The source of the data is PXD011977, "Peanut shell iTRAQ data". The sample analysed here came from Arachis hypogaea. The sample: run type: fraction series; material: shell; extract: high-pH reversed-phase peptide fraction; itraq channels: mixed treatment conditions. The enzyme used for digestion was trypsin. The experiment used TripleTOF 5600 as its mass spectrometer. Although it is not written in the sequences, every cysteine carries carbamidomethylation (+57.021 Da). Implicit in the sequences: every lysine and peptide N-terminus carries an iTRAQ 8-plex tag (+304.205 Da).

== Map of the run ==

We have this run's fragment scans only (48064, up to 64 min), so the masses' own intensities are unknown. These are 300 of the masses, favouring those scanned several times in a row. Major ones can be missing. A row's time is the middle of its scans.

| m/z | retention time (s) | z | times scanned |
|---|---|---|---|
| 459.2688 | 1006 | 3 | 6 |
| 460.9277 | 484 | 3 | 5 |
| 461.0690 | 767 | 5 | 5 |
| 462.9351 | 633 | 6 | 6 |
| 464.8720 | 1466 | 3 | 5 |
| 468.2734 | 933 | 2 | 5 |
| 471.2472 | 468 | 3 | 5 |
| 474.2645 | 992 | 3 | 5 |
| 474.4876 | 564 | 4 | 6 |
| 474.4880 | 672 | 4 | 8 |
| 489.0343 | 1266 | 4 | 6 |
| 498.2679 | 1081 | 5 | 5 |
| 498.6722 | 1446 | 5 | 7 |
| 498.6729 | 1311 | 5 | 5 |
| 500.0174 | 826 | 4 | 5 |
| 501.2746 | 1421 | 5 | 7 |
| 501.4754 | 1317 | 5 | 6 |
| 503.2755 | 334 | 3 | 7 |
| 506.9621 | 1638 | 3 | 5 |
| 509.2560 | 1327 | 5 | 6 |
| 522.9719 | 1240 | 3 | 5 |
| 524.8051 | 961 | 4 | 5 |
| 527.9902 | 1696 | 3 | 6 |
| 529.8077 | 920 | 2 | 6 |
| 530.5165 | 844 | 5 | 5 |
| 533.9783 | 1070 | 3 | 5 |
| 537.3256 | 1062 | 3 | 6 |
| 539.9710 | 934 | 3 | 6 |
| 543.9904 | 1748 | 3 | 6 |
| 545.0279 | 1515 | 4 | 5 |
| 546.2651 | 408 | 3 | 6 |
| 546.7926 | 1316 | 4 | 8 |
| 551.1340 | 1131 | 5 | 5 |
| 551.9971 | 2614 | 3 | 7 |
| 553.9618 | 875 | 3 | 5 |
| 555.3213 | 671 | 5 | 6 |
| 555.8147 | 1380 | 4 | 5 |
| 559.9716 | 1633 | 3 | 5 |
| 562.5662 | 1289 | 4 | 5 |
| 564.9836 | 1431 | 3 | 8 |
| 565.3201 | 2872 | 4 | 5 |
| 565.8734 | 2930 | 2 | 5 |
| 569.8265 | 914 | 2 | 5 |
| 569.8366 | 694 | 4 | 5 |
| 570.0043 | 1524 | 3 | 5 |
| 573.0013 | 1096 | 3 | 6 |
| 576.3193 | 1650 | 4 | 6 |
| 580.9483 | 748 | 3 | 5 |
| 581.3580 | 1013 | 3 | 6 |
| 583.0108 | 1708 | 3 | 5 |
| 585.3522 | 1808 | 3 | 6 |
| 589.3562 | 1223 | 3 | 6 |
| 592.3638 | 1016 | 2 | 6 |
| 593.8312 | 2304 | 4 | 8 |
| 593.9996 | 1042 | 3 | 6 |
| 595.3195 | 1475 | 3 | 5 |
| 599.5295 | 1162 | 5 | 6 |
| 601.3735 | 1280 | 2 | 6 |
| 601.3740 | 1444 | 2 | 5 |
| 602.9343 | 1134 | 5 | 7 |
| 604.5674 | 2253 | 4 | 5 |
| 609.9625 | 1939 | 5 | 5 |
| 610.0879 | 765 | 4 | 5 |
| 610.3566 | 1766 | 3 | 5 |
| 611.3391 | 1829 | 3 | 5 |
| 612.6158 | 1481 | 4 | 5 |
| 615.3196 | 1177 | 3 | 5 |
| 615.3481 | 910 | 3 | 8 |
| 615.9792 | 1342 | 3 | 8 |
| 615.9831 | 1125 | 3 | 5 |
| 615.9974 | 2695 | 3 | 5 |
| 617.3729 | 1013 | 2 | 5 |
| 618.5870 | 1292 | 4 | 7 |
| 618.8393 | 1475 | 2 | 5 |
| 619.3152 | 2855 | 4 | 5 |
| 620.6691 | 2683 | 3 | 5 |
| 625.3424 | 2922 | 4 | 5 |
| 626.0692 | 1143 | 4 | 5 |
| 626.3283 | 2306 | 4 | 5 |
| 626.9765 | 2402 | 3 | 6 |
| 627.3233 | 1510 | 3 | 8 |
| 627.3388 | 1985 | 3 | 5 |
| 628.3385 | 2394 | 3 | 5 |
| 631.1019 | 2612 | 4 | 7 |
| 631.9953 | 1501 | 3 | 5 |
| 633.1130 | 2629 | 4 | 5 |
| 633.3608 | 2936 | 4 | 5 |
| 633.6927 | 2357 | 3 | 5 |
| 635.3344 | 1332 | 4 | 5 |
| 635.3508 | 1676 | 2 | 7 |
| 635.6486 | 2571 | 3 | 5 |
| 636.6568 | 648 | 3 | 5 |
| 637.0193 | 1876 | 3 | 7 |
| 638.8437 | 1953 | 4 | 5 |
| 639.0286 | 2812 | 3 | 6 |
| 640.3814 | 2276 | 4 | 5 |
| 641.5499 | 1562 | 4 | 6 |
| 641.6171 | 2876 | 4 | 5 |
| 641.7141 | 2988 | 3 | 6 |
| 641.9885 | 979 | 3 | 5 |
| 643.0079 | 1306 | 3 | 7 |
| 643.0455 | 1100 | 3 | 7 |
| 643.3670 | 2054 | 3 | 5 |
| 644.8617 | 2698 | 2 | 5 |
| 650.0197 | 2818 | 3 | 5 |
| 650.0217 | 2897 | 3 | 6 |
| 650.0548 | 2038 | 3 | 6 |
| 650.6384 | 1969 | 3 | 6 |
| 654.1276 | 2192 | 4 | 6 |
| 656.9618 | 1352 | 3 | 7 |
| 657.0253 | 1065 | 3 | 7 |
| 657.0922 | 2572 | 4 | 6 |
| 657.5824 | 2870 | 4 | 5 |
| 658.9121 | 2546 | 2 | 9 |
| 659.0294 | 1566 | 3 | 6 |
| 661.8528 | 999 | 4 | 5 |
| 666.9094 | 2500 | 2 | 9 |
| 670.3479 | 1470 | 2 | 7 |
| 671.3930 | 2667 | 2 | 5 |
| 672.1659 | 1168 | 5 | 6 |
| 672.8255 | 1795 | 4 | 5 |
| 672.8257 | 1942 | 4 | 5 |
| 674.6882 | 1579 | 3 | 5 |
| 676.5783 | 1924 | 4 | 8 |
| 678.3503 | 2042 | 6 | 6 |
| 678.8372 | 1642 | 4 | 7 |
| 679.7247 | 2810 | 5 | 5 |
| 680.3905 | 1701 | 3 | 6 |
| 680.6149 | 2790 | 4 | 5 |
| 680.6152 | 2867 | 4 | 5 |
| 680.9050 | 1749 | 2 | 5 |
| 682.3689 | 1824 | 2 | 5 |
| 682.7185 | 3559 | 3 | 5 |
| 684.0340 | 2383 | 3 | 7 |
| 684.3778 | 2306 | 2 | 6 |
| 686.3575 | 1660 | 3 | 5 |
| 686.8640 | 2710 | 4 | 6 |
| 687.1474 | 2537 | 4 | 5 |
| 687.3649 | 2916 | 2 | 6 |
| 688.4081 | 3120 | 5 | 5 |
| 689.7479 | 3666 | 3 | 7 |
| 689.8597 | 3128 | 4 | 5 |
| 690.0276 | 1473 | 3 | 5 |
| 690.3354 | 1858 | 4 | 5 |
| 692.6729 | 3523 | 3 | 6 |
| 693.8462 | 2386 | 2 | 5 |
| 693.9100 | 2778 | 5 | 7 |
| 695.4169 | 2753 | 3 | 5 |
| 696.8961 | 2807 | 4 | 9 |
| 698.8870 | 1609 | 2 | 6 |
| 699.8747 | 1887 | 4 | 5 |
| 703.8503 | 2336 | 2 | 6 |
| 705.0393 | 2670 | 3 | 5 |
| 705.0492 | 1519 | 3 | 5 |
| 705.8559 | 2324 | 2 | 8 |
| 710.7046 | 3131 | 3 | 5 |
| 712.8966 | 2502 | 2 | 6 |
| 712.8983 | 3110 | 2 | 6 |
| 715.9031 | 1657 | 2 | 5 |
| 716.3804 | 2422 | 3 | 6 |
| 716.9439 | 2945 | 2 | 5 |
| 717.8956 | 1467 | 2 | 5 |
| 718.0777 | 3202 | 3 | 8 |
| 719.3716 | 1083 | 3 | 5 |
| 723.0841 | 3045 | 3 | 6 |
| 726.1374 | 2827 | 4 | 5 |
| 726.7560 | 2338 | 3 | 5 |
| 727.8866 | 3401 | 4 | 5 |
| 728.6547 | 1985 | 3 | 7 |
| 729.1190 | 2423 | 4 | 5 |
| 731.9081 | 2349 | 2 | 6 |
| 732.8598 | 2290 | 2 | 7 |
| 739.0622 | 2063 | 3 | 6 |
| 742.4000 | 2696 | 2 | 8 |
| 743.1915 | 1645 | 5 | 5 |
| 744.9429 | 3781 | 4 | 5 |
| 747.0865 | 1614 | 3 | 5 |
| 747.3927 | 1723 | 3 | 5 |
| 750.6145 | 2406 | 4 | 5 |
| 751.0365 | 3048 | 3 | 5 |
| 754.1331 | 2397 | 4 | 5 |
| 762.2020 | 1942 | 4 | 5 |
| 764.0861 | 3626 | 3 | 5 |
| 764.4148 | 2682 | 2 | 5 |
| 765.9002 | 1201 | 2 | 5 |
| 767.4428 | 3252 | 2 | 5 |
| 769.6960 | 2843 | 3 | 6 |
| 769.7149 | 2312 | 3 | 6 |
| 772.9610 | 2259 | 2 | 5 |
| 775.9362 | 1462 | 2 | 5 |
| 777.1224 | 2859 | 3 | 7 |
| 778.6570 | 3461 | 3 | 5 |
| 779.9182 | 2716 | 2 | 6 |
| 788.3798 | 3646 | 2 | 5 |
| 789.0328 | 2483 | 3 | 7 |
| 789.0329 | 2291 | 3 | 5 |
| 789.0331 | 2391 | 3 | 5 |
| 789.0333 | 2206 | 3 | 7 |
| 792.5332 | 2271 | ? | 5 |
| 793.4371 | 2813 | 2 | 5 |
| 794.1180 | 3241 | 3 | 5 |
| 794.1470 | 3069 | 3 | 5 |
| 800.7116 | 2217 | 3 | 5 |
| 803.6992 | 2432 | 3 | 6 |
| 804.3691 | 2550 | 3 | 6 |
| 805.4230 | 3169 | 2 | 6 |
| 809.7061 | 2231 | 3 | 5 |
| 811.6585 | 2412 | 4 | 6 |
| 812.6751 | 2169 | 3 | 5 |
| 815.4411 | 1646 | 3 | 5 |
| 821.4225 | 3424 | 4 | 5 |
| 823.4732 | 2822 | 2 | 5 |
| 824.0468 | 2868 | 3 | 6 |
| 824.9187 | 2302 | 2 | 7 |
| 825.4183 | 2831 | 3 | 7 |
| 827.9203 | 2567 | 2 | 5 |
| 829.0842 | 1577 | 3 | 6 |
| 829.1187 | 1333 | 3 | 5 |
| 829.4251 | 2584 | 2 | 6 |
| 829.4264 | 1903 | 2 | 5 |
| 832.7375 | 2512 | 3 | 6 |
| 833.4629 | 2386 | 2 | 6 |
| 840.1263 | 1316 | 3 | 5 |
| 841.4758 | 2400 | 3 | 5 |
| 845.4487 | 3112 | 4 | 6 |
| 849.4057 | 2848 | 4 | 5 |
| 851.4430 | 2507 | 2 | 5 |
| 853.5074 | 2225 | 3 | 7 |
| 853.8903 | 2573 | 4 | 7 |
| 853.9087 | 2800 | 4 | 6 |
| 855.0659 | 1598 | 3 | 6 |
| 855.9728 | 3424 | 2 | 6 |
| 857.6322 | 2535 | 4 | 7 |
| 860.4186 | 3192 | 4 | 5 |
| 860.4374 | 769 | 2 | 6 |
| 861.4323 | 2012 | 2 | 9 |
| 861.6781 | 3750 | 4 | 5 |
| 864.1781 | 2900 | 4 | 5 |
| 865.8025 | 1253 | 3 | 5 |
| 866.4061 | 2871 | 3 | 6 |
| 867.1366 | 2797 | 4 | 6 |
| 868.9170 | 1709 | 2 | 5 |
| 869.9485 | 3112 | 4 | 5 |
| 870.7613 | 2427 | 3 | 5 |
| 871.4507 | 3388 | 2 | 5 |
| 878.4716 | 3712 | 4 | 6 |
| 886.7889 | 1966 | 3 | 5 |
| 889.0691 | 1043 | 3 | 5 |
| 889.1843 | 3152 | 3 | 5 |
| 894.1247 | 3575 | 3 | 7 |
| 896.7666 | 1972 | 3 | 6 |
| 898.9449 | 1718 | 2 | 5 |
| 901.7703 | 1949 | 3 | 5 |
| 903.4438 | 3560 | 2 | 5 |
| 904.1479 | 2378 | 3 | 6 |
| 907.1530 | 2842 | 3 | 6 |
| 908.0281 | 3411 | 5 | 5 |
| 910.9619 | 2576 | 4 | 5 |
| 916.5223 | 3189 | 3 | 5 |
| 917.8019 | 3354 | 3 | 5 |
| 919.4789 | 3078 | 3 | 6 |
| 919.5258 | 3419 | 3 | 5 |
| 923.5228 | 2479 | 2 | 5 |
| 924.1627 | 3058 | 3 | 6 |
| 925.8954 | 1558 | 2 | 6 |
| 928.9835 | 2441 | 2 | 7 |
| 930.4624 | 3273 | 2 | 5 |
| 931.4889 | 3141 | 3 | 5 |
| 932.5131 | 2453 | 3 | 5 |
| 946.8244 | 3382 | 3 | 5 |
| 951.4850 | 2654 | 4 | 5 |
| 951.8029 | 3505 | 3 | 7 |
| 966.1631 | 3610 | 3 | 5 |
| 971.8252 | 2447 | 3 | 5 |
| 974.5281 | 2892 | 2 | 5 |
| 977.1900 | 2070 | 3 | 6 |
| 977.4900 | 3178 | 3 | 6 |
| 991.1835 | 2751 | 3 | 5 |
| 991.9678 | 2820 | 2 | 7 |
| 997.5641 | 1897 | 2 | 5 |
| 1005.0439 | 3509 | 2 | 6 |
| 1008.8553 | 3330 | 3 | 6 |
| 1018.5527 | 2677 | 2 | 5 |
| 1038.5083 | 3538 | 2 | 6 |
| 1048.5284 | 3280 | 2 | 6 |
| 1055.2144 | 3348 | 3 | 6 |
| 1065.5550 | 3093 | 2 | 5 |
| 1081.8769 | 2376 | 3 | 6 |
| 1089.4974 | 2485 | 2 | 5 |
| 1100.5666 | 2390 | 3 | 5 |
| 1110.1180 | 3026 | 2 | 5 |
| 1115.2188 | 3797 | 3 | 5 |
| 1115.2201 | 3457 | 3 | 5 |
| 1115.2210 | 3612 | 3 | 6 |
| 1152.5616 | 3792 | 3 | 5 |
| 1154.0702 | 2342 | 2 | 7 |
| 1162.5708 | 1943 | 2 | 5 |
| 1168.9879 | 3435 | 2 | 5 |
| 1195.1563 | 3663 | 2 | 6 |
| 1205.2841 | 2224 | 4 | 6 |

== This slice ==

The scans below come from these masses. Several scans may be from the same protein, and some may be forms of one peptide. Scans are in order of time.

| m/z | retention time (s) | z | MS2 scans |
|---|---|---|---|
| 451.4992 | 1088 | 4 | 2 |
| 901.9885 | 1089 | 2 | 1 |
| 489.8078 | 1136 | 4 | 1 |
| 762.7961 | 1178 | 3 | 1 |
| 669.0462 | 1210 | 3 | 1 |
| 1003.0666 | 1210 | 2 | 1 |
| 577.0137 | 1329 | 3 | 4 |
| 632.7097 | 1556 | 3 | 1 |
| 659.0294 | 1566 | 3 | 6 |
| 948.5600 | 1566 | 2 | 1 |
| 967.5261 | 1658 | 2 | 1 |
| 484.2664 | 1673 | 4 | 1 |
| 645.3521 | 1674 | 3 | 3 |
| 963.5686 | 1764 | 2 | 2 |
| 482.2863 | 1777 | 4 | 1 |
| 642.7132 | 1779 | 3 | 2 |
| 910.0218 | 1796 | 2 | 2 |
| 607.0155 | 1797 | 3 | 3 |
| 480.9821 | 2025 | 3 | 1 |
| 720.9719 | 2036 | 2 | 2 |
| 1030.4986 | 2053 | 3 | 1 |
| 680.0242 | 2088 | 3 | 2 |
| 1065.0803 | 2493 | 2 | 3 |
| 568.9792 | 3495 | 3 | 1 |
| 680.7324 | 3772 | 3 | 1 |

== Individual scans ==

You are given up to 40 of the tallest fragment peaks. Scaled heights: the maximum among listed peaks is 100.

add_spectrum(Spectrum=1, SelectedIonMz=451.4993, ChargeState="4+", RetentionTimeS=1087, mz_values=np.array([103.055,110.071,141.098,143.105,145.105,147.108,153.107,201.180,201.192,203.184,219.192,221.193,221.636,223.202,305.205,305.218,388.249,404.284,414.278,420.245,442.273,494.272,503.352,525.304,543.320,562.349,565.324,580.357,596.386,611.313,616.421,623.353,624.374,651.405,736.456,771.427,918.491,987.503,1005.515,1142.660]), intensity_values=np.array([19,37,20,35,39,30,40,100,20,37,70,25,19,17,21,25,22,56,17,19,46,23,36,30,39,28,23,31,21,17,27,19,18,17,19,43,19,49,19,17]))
Suggested sequence: HTVEFSFAEK (confidence 99%)
Peak labels: 110.071 -> H immonium; 221.636 -> b1++; 414.278 -> a1; 442.273 -> b1; 494.272 -> b6-H2O++; 525.304 -> b2-H2O; 543.320 -> b2; 562.349 -> y2-H2O; 580.357 -> y2; 624.374 -> b3-H2O; 651.405 -> y3; 771.427 -> b4; 918.491 -> b5; 987.503 -> b6-H2O; 1005.515 -> b6

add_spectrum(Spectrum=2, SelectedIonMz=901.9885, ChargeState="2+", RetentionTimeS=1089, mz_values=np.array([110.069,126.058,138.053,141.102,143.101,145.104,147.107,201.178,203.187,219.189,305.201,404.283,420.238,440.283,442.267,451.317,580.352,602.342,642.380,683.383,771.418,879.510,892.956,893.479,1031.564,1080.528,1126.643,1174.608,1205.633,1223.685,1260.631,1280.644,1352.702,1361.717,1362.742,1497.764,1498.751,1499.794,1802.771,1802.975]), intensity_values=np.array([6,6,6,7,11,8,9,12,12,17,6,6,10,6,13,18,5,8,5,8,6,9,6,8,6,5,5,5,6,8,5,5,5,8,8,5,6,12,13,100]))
The same neutral mass as scan 1, at another charge and at about the same time. Shared peaks include scan 1's b1, b4 and y2.
Suggested sequence: HTVEFSFAEK (confidence 98%)
Peak labels: 110.069 -> H immonium; 442.267 -> b1; 451.317 -> y1; 580.352 -> y2; 642.380 -> b3; 771.418 -> b4; 893.479 -> precursor-NH3++; 1205.633 -> b8-H2O; 1352.702 -> b9; 1361.717 -> y9; 1802.975 -> precursor

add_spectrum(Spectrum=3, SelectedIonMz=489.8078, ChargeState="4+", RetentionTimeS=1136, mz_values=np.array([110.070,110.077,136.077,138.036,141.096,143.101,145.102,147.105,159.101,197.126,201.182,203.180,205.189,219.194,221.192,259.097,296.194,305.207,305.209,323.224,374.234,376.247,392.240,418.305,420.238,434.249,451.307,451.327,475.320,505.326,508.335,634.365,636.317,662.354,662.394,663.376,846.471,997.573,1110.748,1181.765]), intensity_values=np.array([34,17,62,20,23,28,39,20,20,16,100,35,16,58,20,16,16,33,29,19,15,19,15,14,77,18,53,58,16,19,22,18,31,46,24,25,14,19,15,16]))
Suggested sequence: DLELANLKK (confidence 55%)
Peak labels: 305.209 -> whole tag; 392.240 -> a1; 420.238 -> b1; 451.327 -> y1; 505.326 -> a2; 634.365 -> a3; 662.354 -> b3; 846.471 -> b5; 1110.748 -> y4; 1181.765 -> y5

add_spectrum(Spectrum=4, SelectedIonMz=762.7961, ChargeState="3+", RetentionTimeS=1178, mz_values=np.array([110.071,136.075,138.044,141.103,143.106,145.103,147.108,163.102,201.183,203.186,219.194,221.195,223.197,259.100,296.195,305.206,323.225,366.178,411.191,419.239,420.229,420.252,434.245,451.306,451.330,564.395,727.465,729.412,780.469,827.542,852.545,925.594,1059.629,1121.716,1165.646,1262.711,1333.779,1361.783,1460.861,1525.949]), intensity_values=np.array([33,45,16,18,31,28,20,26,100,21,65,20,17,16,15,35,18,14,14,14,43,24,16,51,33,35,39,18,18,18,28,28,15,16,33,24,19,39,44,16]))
Suggested sequence: DKPSEPVVVYLK (confidence 99%)
Peak labels: 136.075 -> Y immonium; 296.195 -> int(PVV); 564.395 -> y2; 727.465 -> y3; 780.469 -> b9++; 852.545 -> b2; 925.594 -> y5; 1121.716 -> y7; 1165.646 -> b5; 1262.711 -> b6; 1333.779 -> a7; 1361.783 -> b7; 1460.861 -> b8

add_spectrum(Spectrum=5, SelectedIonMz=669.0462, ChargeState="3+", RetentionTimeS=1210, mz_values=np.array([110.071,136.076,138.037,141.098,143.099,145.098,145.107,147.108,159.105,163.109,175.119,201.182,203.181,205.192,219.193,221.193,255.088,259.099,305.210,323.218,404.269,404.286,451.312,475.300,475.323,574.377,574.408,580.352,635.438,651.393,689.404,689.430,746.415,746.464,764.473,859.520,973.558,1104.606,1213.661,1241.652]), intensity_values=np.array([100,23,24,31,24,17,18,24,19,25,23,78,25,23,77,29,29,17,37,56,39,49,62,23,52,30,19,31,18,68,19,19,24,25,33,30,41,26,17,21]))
Suggested sequence: VAVN(deam)GINMHIAEK (confidence 98%)
Peak labels: 110.071 -> H immonium; 305.210 -> whole tag; 404.286 -> b1; 451.312 -> y1; 475.323 -> b2; 574.377 -> b3; 580.352 -> y2; 651.393 -> y3; 689.404 -> b4; 746.415 -> b5; 746.464 -> y4-H2O; 764.473 -> y4; 859.520 -> b6; 973.558 -> b7; 1104.606 -> b8; 1213.661 -> a9; 1241.652 -> b9

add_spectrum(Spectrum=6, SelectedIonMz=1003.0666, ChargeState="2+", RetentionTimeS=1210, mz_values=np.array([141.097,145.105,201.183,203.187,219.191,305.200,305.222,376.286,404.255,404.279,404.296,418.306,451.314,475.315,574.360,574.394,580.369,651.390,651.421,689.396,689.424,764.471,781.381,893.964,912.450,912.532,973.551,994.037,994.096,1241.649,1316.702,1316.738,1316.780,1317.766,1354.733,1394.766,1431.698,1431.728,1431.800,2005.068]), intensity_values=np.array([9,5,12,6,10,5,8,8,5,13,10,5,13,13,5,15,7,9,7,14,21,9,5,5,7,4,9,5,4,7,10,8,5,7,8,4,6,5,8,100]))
Same neutral mass as scan 5, in a different charge state and at about the same time. The peaks in common include scan 5's b1, b2, b7, b9, y1, y3 and y4.
Suggested sequence: VAVN(deam)GINMHIAEK (confidence 99%)
Peak labels: 376.286 -> a1; 404.279 -> b1; 451.314 -> y1; 475.315 -> b2; 574.394 -> b3; 580.369 -> y2; 651.390 -> y3; 689.424 -> b4; 764.471 -> y4; 973.551 -> b7; 1241.649 -> b9; 1316.738 -> y9; 1354.733 -> b10; 1431.728 -> y10

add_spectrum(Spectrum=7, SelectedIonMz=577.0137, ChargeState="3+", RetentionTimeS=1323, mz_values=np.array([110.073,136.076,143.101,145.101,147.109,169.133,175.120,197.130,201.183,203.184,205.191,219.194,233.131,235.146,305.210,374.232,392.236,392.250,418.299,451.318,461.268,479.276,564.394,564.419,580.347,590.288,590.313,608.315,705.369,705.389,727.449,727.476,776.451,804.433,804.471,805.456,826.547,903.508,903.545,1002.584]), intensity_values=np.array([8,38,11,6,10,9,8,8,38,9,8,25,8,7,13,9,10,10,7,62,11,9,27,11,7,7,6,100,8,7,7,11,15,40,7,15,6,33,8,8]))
Suggested sequence: SSEPVVVYLK (confidence 99%)
Peak labels: 136.076 -> Y immonium; 392.250 -> b1; 451.318 -> y1; 461.268 -> b2-H2O; 479.276 -> b2; 564.394 -> y2; 590.313 -> b3-H2O; 608.315 -> b3; 705.369 -> b4; 727.476 -> y3; 804.433 -> b5; 826.547 -> y4; 903.508 -> b6; 1002.584 -> b7

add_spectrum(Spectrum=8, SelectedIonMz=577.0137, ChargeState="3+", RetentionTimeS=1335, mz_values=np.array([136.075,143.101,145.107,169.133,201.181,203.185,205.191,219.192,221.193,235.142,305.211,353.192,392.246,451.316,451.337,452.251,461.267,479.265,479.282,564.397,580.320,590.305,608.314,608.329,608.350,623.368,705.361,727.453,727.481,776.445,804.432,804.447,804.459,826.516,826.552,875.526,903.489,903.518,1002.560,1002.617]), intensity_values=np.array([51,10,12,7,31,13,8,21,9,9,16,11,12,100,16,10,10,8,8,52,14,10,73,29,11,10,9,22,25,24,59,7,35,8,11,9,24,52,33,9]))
The same precursor as scan 7 and at about the same time. Shared peaks include scan 7's b1, b2, b3, b4, b5, b6, y1 and y2.
Suggested sequence: SSEPVVVYLK (confidence 99%)
Peak labels: 136.075 -> Y immonium; 305.211 -> whole tag; 392.246 -> b1; 451.316 -> y1; 461.267 -> b2-H2O; 479.282 -> b2; 564.397 -> y2; 580.320 -> a3; 590.305 -> b3-H2O; 608.314 -> b3; 705.361 -> b4; 727.453 -> y3; 776.445 -> a5; 804.447 -> b5; 826.516 -> y4; 903.518 -> b6; 1002.560 -> b7

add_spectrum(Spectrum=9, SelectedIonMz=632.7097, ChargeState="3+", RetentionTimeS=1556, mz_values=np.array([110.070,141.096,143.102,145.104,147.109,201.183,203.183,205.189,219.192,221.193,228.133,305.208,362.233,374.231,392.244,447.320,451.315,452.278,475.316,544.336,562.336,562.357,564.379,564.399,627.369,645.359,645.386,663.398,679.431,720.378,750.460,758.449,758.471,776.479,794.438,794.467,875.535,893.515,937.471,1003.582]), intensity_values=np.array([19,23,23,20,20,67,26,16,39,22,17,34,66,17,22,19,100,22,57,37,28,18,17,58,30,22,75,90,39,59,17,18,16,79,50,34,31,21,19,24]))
Suggested sequence: GISTIVQVN(deam)DLK (confidence 99%)
Peak labels: 228.133 -> int(VQ); 362.233 -> b1; 447.320 -> a2; 451.315 -> y1; 475.316 -> b2; 544.336 -> b3-H2O; 562.357 -> b3; 564.399 -> y2; 645.386 -> b4-H2O; 663.398 -> b4; 679.431 -> y3; 758.471 -> b5-H2O; 776.479 -> b5; 794.467 -> y4; 875.535 -> b6; 893.515 -> y5; 1003.582 -> y6-H2O

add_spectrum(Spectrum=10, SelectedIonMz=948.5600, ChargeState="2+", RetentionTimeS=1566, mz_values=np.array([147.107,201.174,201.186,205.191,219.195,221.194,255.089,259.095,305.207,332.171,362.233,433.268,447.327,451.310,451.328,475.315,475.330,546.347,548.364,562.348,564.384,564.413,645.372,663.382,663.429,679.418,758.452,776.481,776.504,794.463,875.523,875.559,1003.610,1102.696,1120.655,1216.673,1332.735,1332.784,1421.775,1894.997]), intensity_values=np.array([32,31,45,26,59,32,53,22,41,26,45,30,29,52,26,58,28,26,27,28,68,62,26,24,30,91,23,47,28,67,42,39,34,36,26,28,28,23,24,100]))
The same neutral mass as scan 9, at another charge and at about the same time. Shared peaks include that scan's b1, b2, b3, b5, y1, y2, y3 and y4.
Suggested sequence: GISTIVQVN(deam)DLK (confidence 98%)
Peak labels: 362.233 -> b1; 447.327 -> a2; 451.310 -> y1; 475.315 -> b2; 562.348 -> b3; 564.413 -> y2; 679.418 -> y3; 776.481 -> b5; 794.463 -> y4; 875.523 -> y5-H2O; 875.559 -> b6; 1003.610 -> b7; 1102.696 -> b8; 1120.655 -> y7; 1332.735 -> b10

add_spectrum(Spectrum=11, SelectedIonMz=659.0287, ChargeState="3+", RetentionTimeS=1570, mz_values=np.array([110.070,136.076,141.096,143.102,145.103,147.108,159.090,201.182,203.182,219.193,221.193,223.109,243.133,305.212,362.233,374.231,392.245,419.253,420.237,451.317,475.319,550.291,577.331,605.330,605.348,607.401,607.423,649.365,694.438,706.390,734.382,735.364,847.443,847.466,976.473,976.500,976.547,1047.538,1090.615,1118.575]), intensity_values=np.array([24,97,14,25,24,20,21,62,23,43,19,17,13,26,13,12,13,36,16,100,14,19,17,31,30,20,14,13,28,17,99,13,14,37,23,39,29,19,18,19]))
Suggested sequence: NWELEAAYSGVK (confidence 99%)
Peak labels: 136.076 -> Y immonium; 159.090 -> W immonium; 243.133 -> int(EL); 305.212 -> whole tag; 419.253 -> b1; 451.317 -> y1; 577.331 -> a2; 605.330 -> b2; 607.401 -> y3; 694.438 -> y4; 734.382 -> b3; 847.466 -> b4; 976.500 -> b5; 1047.538 -> b6; 1118.575 -> b7

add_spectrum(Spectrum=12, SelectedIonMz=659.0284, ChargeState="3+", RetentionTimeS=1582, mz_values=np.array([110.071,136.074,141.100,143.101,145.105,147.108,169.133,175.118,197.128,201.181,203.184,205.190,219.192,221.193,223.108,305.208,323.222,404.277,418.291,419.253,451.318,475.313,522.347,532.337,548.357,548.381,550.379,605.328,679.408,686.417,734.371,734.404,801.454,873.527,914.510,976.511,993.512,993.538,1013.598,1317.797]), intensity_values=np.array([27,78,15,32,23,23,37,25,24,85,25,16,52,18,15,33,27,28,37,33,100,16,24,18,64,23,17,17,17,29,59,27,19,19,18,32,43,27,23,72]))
The same precursor as scan 11 and at about the same time. Shared peaks include that scan's b1, b2, b3, b5 and y1.
Suggested sequence: NWELEAAYSGVK (confidence 99%)
Peak labels: 136.074 -> Y immonium; 305.208 -> whole tag; 419.253 -> b1; 451.318 -> y1; 550.379 -> y2; 605.328 -> b2; 734.371 -> b3; 976.511 -> b5

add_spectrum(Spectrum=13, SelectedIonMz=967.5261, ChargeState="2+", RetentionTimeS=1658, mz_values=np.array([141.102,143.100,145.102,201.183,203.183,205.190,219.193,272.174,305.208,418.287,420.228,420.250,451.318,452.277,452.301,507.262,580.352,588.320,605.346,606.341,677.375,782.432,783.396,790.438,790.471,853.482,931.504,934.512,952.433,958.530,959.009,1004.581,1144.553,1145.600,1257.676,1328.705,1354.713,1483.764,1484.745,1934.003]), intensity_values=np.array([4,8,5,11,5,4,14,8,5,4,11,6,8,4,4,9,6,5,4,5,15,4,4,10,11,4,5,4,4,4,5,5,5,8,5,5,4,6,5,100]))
Suggested sequence: DSVAIGSFAAMEK (confidence 99%)
Peak labels: 451.318 -> y1; 507.262 -> b2; 580.352 -> y2; 588.320 -> b3-H2O; 606.341 -> b3; 677.375 -> b4; 782.432 -> y4; 790.471 -> b5; 853.482 -> y5; 934.512 -> b7; 958.530 -> precursor-H2O++; 959.009 -> precursor-NH3++; 1257.676 -> y9; 1328.705 -> y10; 1354.713 -> b11; 1483.764 -> b12

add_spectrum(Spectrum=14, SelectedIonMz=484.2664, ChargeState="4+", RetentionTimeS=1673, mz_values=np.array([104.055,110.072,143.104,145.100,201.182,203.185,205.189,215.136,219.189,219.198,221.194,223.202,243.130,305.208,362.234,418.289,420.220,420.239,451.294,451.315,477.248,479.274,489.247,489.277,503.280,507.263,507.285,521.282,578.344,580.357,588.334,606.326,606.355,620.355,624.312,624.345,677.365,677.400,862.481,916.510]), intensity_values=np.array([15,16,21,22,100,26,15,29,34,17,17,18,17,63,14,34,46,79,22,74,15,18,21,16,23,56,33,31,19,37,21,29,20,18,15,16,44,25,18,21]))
The same neutral mass as scan 13, at another charge and at about the same time. The peaks in common include that scan's b2, b3, b4, y1 and y2.
Suggested sequence: DSVAIGSFAAMEK (confidence 90%)
Peak labels: 104.055 -> M immonium; 305.208 -> whole tag; 420.239 -> b1; 451.315 -> y1; 479.274 -> a2; 507.263 -> b2; 578.344 -> a3; 580.357 -> y2; 588.334 -> b3-H2O; 606.326 -> b3; 677.365 -> b4; 916.510 -> b7-H2O

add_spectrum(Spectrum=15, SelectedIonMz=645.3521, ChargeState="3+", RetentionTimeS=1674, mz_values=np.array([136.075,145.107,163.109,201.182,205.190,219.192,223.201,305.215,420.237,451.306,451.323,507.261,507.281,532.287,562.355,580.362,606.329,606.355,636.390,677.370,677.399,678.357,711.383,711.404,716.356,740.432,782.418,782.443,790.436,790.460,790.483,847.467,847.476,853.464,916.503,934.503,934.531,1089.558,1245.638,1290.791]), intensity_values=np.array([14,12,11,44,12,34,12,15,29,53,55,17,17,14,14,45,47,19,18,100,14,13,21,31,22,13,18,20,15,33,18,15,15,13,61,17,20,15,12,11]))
Same neutral mass as scan 14, at another charge and at about the same time. Shared peaks include that scan's b1, b3, b4, y1 and y2.
Suggested sequence: DSVAIGSFAAMEK (confidence 99%)
Peak labels: 420.237 -> b1; 451.323 -> y1; 507.281 -> b2; 562.355 -> y2-H2O; 580.362 -> y2; 606.329 -> b3; 677.370 -> b4; 711.404 -> y3; 782.443 -> y4; 790.460 -> b5; 847.476 -> b6; 853.464 -> y5; 916.503 -> b7-H2O; 934.503 -> b7

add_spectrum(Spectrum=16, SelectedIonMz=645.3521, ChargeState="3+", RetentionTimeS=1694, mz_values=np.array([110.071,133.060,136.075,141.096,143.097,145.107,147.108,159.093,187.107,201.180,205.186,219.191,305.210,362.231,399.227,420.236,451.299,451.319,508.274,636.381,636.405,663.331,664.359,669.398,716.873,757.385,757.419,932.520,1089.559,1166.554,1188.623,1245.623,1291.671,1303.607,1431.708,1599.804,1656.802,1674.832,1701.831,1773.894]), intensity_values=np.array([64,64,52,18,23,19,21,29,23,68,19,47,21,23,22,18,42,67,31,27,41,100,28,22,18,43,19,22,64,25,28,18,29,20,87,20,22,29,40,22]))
Suggested sequence: DSVAIGSFAAMEK (confidence 60%)
Peak labels: 305.210 -> whole tag; 420.236 -> b1; 451.319 -> y1

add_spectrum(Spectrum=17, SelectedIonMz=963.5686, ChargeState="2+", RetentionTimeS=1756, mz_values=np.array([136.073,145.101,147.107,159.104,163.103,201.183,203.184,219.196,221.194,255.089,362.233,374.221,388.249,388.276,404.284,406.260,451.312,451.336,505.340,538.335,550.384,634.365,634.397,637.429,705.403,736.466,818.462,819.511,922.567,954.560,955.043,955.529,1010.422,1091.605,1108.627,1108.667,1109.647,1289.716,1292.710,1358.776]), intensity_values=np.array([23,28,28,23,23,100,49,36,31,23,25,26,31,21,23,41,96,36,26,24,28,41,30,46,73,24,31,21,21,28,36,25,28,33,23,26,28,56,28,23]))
Suggested sequence: TVEAIGESVVSVK (confidence 99%)
Peak labels: 406.260 -> b1; 451.312 -> y1; 550.384 -> y2; 634.365 -> b3; 637.429 -> y3; 705.403 -> b4; 922.567 -> y6; 954.560 -> precursor-H2O++; 955.043 -> precursor-NH3++; 1091.605 -> b8; 1108.667 -> y8; 1289.716 -> b10

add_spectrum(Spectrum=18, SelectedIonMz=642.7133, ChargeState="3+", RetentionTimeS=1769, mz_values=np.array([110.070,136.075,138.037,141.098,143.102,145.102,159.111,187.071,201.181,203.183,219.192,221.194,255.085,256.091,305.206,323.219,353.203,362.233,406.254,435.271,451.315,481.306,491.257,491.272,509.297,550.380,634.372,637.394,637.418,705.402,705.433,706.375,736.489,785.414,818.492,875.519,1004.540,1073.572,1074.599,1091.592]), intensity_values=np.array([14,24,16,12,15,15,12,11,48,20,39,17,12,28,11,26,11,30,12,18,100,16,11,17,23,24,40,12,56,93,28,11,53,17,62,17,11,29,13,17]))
The same neutral mass as scan 17, in a different charge state and at about the same time. Shared peaks include scan 17's b1, b3, b4, b8, y1, y2 and y3.
Suggested sequence: TVEAIGESVVSVK (confidence 99%)
Peak labels: 187.071 -> int(GE); 406.254 -> b1; 451.315 -> y1; 550.380 -> y2; 634.372 -> b3; 637.418 -> y3; 705.402 -> b4; 736.489 -> y4; 818.492 -> b5; 875.519 -> b6; 1004.540 -> b7; 1073.572 -> b8-H2O; 1091.592 -> b8

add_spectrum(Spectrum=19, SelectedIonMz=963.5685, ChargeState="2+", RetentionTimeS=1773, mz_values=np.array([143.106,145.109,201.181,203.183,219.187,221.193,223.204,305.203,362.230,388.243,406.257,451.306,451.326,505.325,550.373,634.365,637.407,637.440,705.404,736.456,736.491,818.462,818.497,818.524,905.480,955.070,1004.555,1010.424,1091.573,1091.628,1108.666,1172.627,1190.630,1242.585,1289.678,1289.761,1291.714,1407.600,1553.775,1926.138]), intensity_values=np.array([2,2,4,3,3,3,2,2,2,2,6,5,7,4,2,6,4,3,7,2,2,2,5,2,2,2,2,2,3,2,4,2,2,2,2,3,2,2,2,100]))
Same precursor as scan 17 and at about the same time. Recurring here: that scan's b1, b3, b4, y2 and y8.
Suggested sequence: TVEAIGESVVSVK (confidence 99%)
Peak labels: 406.257 -> b1; 451.326 -> y1; 505.325 -> b2; 550.373 -> y2; 634.365 -> b3; 637.407 -> y3; 705.404 -> b4; 736.491 -> y4; 818.497 -> b5; 818.524 -> y5-NH3; 955.070 -> precursor-NH3++; 1004.555 -> b7; 1091.573 -> b8; 1091.628 -> y8-NH3; 1108.666 -> y8; 1172.627 -> b9-H2O; 1190.630 -> b9

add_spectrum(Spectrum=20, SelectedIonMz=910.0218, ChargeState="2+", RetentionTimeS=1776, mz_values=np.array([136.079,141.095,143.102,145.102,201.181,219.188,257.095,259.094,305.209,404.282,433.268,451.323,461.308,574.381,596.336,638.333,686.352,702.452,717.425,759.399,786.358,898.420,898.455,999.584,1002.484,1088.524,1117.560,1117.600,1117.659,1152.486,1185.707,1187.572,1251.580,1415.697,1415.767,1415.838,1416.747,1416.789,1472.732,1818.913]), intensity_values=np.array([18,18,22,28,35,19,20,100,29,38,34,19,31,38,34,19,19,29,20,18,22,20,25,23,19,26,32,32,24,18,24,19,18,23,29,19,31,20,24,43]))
Suggested sequence: VGIQPSPVVAAFSSR (confidence 90%)
Peak labels: 404.282 -> b1; 461.308 -> b2; 574.381 -> b3; 638.333 -> y6; 702.452 -> b4; 1117.600 -> y11; 1415.767 -> y14

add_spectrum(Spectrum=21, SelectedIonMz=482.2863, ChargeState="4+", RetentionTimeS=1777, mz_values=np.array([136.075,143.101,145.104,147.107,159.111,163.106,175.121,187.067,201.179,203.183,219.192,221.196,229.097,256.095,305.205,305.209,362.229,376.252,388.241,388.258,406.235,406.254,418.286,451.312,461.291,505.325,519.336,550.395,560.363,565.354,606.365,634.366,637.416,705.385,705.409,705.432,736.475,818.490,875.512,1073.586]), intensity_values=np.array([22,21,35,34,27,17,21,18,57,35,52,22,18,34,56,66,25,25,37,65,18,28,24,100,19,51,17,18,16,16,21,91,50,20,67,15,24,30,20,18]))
Same neutral mass as scan 18, at another charge and at about the same time. The peaks in common include that scan's b1, b3, b4, b5, b6, y1, y3 and y4.
Suggested sequence: TVEAIGESVVSVK (confidence 99%)
Peak labels: 305.209 -> whole tag; 406.254 -> b1; 418.286 -> y5++; 451.312 -> y1; 505.325 -> b2; 550.395 -> y2; 606.365 -> a3; 634.366 -> b3; 637.416 -> y3; 705.409 -> b4; 736.475 -> y4; 818.490 -> b5; 875.512 -> b6; 1073.586 -> b8-H2O

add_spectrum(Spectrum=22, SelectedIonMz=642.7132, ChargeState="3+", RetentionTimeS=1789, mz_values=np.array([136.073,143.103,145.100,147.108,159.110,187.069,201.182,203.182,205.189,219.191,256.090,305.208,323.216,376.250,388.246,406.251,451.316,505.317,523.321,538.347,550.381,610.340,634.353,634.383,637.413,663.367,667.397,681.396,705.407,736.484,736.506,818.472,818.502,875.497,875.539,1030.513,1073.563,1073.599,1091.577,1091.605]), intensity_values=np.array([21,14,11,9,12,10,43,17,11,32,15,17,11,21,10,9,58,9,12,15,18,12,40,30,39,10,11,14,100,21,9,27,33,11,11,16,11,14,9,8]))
The same precursor as scan 18 and at about the same time. The peaks in common include scan 18's b3, b4, b5, b8, y1, y2, y3 and y4.
Suggested sequence: TVEAIGESVVSVK (confidence 99%)
Peak labels: 187.069 -> int(GE); 406.251 -> b1; 451.316 -> y1; 505.317 -> b2; 550.381 -> y2; 634.383 -> b3; 637.413 -> y3; 705.407 -> b4; 736.484 -> y4; 818.502 -> b5; 875.497 -> b6; 1073.563 -> b8-H2O; 1091.577 -> b8; 1091.605 -> y8-NH3

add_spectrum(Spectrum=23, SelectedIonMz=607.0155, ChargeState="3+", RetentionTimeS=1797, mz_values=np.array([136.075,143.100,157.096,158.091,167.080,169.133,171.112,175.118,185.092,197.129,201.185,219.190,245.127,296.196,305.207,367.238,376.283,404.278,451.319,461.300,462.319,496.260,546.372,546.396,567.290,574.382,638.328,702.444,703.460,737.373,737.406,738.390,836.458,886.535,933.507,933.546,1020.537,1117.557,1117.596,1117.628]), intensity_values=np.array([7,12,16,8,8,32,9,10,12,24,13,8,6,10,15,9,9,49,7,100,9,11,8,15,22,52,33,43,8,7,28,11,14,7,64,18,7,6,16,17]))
The same neutral mass as scan 20, in a different charge state and at about the same time. The peaks in common include that scan's b1, b2, b3, b4, y6 and y11.
Suggested sequence: VGIQPSPVVAAFSSR (confidence 99%)
Peak labels: 157.096 -> int(PS-CO); 158.091 -> y1-NH3; 167.080 -> int(PS-H2O); 169.133 -> int(PV-CO); 171.112 -> int(GI); 175.118 -> y1; 185.092 -> int(PS); 197.129 -> int(PV); 245.127 -> y2-NH3; 296.196 -> int(PVV); 376.283 -> a1; 404.278 -> b1; 461.300 -> b2; 496.260 -> y4; 546.396 -> a3; 567.290 -> y5; 574.382 -> b3; 638.328 -> y6; 702.444 -> b4; 737.406 -> y7; 836.458 -> y8; 886.535 -> b6; 933.507 -> y9; 1020.537 -> y10; 1117.596 -> y11

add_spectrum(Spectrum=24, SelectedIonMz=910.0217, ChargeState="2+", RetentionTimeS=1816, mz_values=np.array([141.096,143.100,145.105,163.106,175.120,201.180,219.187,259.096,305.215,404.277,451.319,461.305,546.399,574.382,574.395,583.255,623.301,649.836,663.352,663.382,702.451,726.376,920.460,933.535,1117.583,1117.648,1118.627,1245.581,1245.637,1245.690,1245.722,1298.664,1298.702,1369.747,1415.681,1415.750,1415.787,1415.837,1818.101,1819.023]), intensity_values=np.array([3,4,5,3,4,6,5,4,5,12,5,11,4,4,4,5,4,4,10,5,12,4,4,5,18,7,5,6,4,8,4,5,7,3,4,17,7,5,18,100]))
The same precursor as scan 20. The peaks in common include scan 20's b1, b2, b3, b4, y11 and y14.
Suggested sequence: VGIQPSPVVAAFSSR (confidence 90%)
Peak labels: 175.120 -> y1; 404.277 -> b1; 461.305 -> b2; 546.399 -> a3; 574.382 -> b3; 702.451 -> b4; 1117.583 -> y11; 1245.637 -> y12; 1415.750 -> y14; 1819.023 -> precursor

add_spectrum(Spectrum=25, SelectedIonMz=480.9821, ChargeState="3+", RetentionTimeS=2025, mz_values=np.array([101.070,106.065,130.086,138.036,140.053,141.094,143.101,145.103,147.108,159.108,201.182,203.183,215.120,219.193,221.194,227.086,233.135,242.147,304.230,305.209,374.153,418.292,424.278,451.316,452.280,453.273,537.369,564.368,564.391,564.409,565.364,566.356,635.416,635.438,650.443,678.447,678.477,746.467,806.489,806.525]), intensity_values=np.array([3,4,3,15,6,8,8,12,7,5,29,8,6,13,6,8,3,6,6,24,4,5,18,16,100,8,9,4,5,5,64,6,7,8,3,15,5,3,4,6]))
Suggested sequence: FLLQAIK (confidence 99%)
Peak labels: 101.070 -> Q immonium; 242.147 -> int(LQ); 451.316 -> y1; 452.280 -> b1; 537.369 -> a2; 565.364 -> b2; 635.438 -> y3; 678.447 -> b3; 746.467 -> y4-NH3

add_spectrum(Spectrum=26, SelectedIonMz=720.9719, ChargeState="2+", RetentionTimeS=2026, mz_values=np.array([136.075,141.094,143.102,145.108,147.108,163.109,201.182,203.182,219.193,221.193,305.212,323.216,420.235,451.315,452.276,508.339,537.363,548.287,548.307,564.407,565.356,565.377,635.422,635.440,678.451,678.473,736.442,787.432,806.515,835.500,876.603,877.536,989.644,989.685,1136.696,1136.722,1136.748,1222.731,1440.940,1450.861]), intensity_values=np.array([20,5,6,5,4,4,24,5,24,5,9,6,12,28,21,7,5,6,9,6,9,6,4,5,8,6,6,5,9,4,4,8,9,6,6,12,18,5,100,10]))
Same neutral mass as scan 25, at another charge and at about the same time. Shared peaks include that scan's b1, b2, b3, y1 and y3.
Suggested sequence: FLLQAIK (confidence 99%)
Peak labels: 305.212 -> whole tag; 451.315 -> y1; 452.276 -> b1; 537.363 -> a2; 564.407 -> y2; 565.356 -> b2; 635.440 -> y3; 678.451 -> b3; 806.515 -> b4; 877.536 -> b5; 989.685 -> y6; 1440.940 -> precursor

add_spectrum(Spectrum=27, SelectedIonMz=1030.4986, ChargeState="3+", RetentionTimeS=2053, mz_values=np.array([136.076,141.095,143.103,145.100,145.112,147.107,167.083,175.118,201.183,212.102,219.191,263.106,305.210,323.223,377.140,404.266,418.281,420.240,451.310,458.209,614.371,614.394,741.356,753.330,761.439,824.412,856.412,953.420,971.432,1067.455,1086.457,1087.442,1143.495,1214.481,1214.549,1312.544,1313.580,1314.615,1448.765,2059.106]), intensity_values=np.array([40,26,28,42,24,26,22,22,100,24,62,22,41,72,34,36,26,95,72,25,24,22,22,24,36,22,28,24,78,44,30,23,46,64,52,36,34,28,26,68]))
Suggested sequence: DSSFDDN(deam)GAVQTVMVNTNQFYK (confidence 90%)
Peak labels: 136.076 -> Y immonium; 420.240 -> b1; 451.310 -> y1; 614.371 -> y2; 761.439 -> y3; 856.412 -> b5; 953.420 -> b6-H2O; 971.432 -> b6; 1086.457 -> b7; 1143.495 -> b8; 1313.580 -> b10; 1448.765 -> y9

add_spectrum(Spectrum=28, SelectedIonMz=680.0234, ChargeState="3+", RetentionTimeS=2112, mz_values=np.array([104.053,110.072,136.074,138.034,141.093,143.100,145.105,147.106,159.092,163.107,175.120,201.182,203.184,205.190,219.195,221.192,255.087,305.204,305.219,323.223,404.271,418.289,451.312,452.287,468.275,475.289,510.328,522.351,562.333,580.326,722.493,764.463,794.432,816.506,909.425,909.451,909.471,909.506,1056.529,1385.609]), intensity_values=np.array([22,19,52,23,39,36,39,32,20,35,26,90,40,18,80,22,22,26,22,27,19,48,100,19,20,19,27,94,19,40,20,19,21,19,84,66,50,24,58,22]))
Suggested sequence: STSVDDFMESIAK (confidence 85%)
Peak labels: 104.053 -> M immonium; 451.312 -> y1; 475.289 -> b2-H2O; 522.351 -> y2; 580.326 -> b3; 794.432 -> b5; 909.451 -> b6; 1056.529 -> b7; 1385.609 -> b10-H2O

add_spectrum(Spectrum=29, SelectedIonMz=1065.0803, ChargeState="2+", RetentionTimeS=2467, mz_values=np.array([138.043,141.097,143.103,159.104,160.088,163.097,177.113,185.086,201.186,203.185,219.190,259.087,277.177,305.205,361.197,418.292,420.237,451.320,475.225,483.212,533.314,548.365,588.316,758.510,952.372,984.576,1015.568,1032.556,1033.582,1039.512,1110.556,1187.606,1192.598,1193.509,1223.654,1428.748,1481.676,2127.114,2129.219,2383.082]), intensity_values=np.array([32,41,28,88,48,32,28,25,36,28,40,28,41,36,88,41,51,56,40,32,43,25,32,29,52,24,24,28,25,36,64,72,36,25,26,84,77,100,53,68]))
Suggested sequence: no confident match

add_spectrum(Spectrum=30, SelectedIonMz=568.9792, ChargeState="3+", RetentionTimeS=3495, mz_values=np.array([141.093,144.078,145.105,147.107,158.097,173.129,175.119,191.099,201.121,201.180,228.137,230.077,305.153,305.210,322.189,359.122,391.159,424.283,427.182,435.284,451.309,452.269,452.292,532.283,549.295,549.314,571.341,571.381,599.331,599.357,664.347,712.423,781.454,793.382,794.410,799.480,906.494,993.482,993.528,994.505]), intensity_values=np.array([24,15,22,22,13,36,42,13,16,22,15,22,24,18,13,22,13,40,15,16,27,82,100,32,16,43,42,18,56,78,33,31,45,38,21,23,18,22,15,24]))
Suggested sequence: FFLSLEDNIFR (confidence 99%)
Peak labels: 175.119 -> y1; 322.189 -> y2; 359.122 -> int(EDN); 424.283 -> a1; 532.283 -> y4-NH3; 549.314 -> y4; 599.357 -> b2; 664.347 -> y5; 712.423 -> b3; 781.454 -> b4-H2O; 793.382 -> y6; 799.480 -> b4; 993.482 -> y8

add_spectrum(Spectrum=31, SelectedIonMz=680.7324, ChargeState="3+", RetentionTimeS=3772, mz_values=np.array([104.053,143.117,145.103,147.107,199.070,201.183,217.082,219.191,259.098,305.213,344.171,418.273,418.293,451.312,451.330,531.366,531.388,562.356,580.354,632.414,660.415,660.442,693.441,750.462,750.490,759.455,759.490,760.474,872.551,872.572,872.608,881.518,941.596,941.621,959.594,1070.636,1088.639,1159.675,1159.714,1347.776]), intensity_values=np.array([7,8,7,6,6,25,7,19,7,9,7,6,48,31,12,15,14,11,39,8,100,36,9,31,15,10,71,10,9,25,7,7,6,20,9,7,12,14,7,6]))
Suggested sequence: LLEVLSEAMGLEK (confidence 99%)
Peak labels: 104.053 -> M immonium; 199.070 -> int(SE-H2O); 217.082 -> int(SE); 305.213 -> whole tag; 418.293 -> b1; 451.312 -> y1; 531.388 -> b2; 562.356 -> y2-H2O; 580.354 -> y2; 632.414 -> a3; 660.415 -> b3; 693.441 -> y3; 750.462 -> y4; 759.490 -> b4; 872.572 -> b5; 881.518 -> y5; 941.596 -> b6-H2O; 959.594 -> b6; 1070.636 -> b7-H2O; 1088.639 -> b7; 1159.675 -> b8; 1347.776 -> b10

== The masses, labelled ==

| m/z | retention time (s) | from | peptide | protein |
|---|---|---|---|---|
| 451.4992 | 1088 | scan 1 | HTVEFSFAEK | Patellin-3 (A0A445A6E4) |
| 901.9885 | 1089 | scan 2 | HTVEFSFAEK | Patellin-3 (A0A445A6E4) |
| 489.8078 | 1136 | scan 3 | DLELANLKK (uncertain) | Naringenin,2-oxoglutarate 3-dioxygenase (A0A445EUG6), if the peptide is right |
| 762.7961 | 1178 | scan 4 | DKPSEPVVVYLK | C2H2-type domain-containing protein (A0A444Y7G0) |
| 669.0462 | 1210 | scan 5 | VAVN(deam)GINMHIAEK | soluble epoxide hydrolase (A0A445CND5) |
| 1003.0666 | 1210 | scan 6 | VAVN(deam)GINMHIAEK | soluble epoxide hydrolase (A0A445CND5) |
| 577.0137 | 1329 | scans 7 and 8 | SSEPVVVYLK | a variant or close relative of C2H2-type domain-containing protein (A0A444Y7G0) |
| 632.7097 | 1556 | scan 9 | GISTIVQVN(deam)DLK | Patellin-3 (A0A445A6E4) |
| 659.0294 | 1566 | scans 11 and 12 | NWELEAAYSGVK | soluble epoxide hydrolase (A0A445CND5) |
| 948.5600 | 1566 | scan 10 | GISTIVQVN(deam)DLK | Patellin-3 (A0A445A6E4) |
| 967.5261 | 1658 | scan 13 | DSVAIGSFAAMEK | Subtilisin-like protease SBT1.7 (A0A445ETI5) |
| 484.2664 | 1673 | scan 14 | DSVAIGSFAAMEK | Subtilisin-like protease SBT1.7 (A0A445ETI5) |
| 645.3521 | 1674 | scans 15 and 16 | DSVAIGSFAAMEK | Subtilisin-like protease SBT1.7 (A0A445ETI5) |
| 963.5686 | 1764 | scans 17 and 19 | TVEAIGESVVSVK | Patellin-3 (A0A445A6E4) |
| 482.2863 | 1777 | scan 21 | TVEAIGESVVSVK | Patellin-3 (A0A445A6E4) |
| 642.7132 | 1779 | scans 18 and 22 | TVEAIGESVVSVK | Patellin-3 (A0A445A6E4) |
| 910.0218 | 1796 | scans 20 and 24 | VGIQPSPVVAAFSSR | Subtilisin-like protease SBT1.7 (A0A445ETI5) |
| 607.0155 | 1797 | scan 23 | VGIQPSPVVAAFSSR | Subtilisin-like protease SBT1.7 (A0A445ETI5) |
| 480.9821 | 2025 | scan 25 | FLLQAIK | Beta-glucosidase (A0A444Y206) |
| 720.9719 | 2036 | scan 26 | FLLQAIK | Beta-glucosidase (A0A444Y206) |
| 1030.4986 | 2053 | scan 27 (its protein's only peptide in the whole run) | DSSFDDN(deam)GAVQTVMVNTNQFYK | Conserved oligomeric Golgi complex subunit 3 (A0A445EPF7) (rests on one peptide) |
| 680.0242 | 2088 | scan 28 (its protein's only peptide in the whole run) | STSVDDFMESIAK | Glycosyltransferase (A0A445BF35) (rests on one peptide) |
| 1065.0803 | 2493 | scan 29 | unknown | - |
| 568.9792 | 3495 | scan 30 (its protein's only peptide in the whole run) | FFLSLEDNIFR | Protein translocase subunit SecA (A0A445BLN6) (rests on one peptide) |
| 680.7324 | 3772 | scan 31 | LLEVLSEAMGLEK | Naringenin,2-oxoglutarate 3-dioxygenase (A0A445EUG6) |

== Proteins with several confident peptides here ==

- Scans 1, 2, 9, 10, 17, 18, 19, 21 and 22: 3 peptides of Patellin-3 (Ahy_B03g067309, A0A445A6E4). These scans cover residues 247-259, 415-426 and 539-548 of its 631 residues.
- Scans 4, 7 and 8: 2 peptides of C2H2-type domain-containing protein (Ahy_B08g093969, A0A444Y7G0) or of its close relatives.
- Scans 5, 6, 11 and 12: 2 peptides of soluble epoxide hydrolase (Ahy_A06g027358, A0A445CND5). These scans cover residues 9-21 and 236-247 of its 321 residues.
- Scans 13, 14, 15, 20, 23 and 24: 2 peptides of Subtilisin-like protease SBT1.7 (Ahy_A01g003473, A0A445ETI5). These scans cover residues 291-303 and 477-491 of its 755 residues. Scan 16 may belong here too.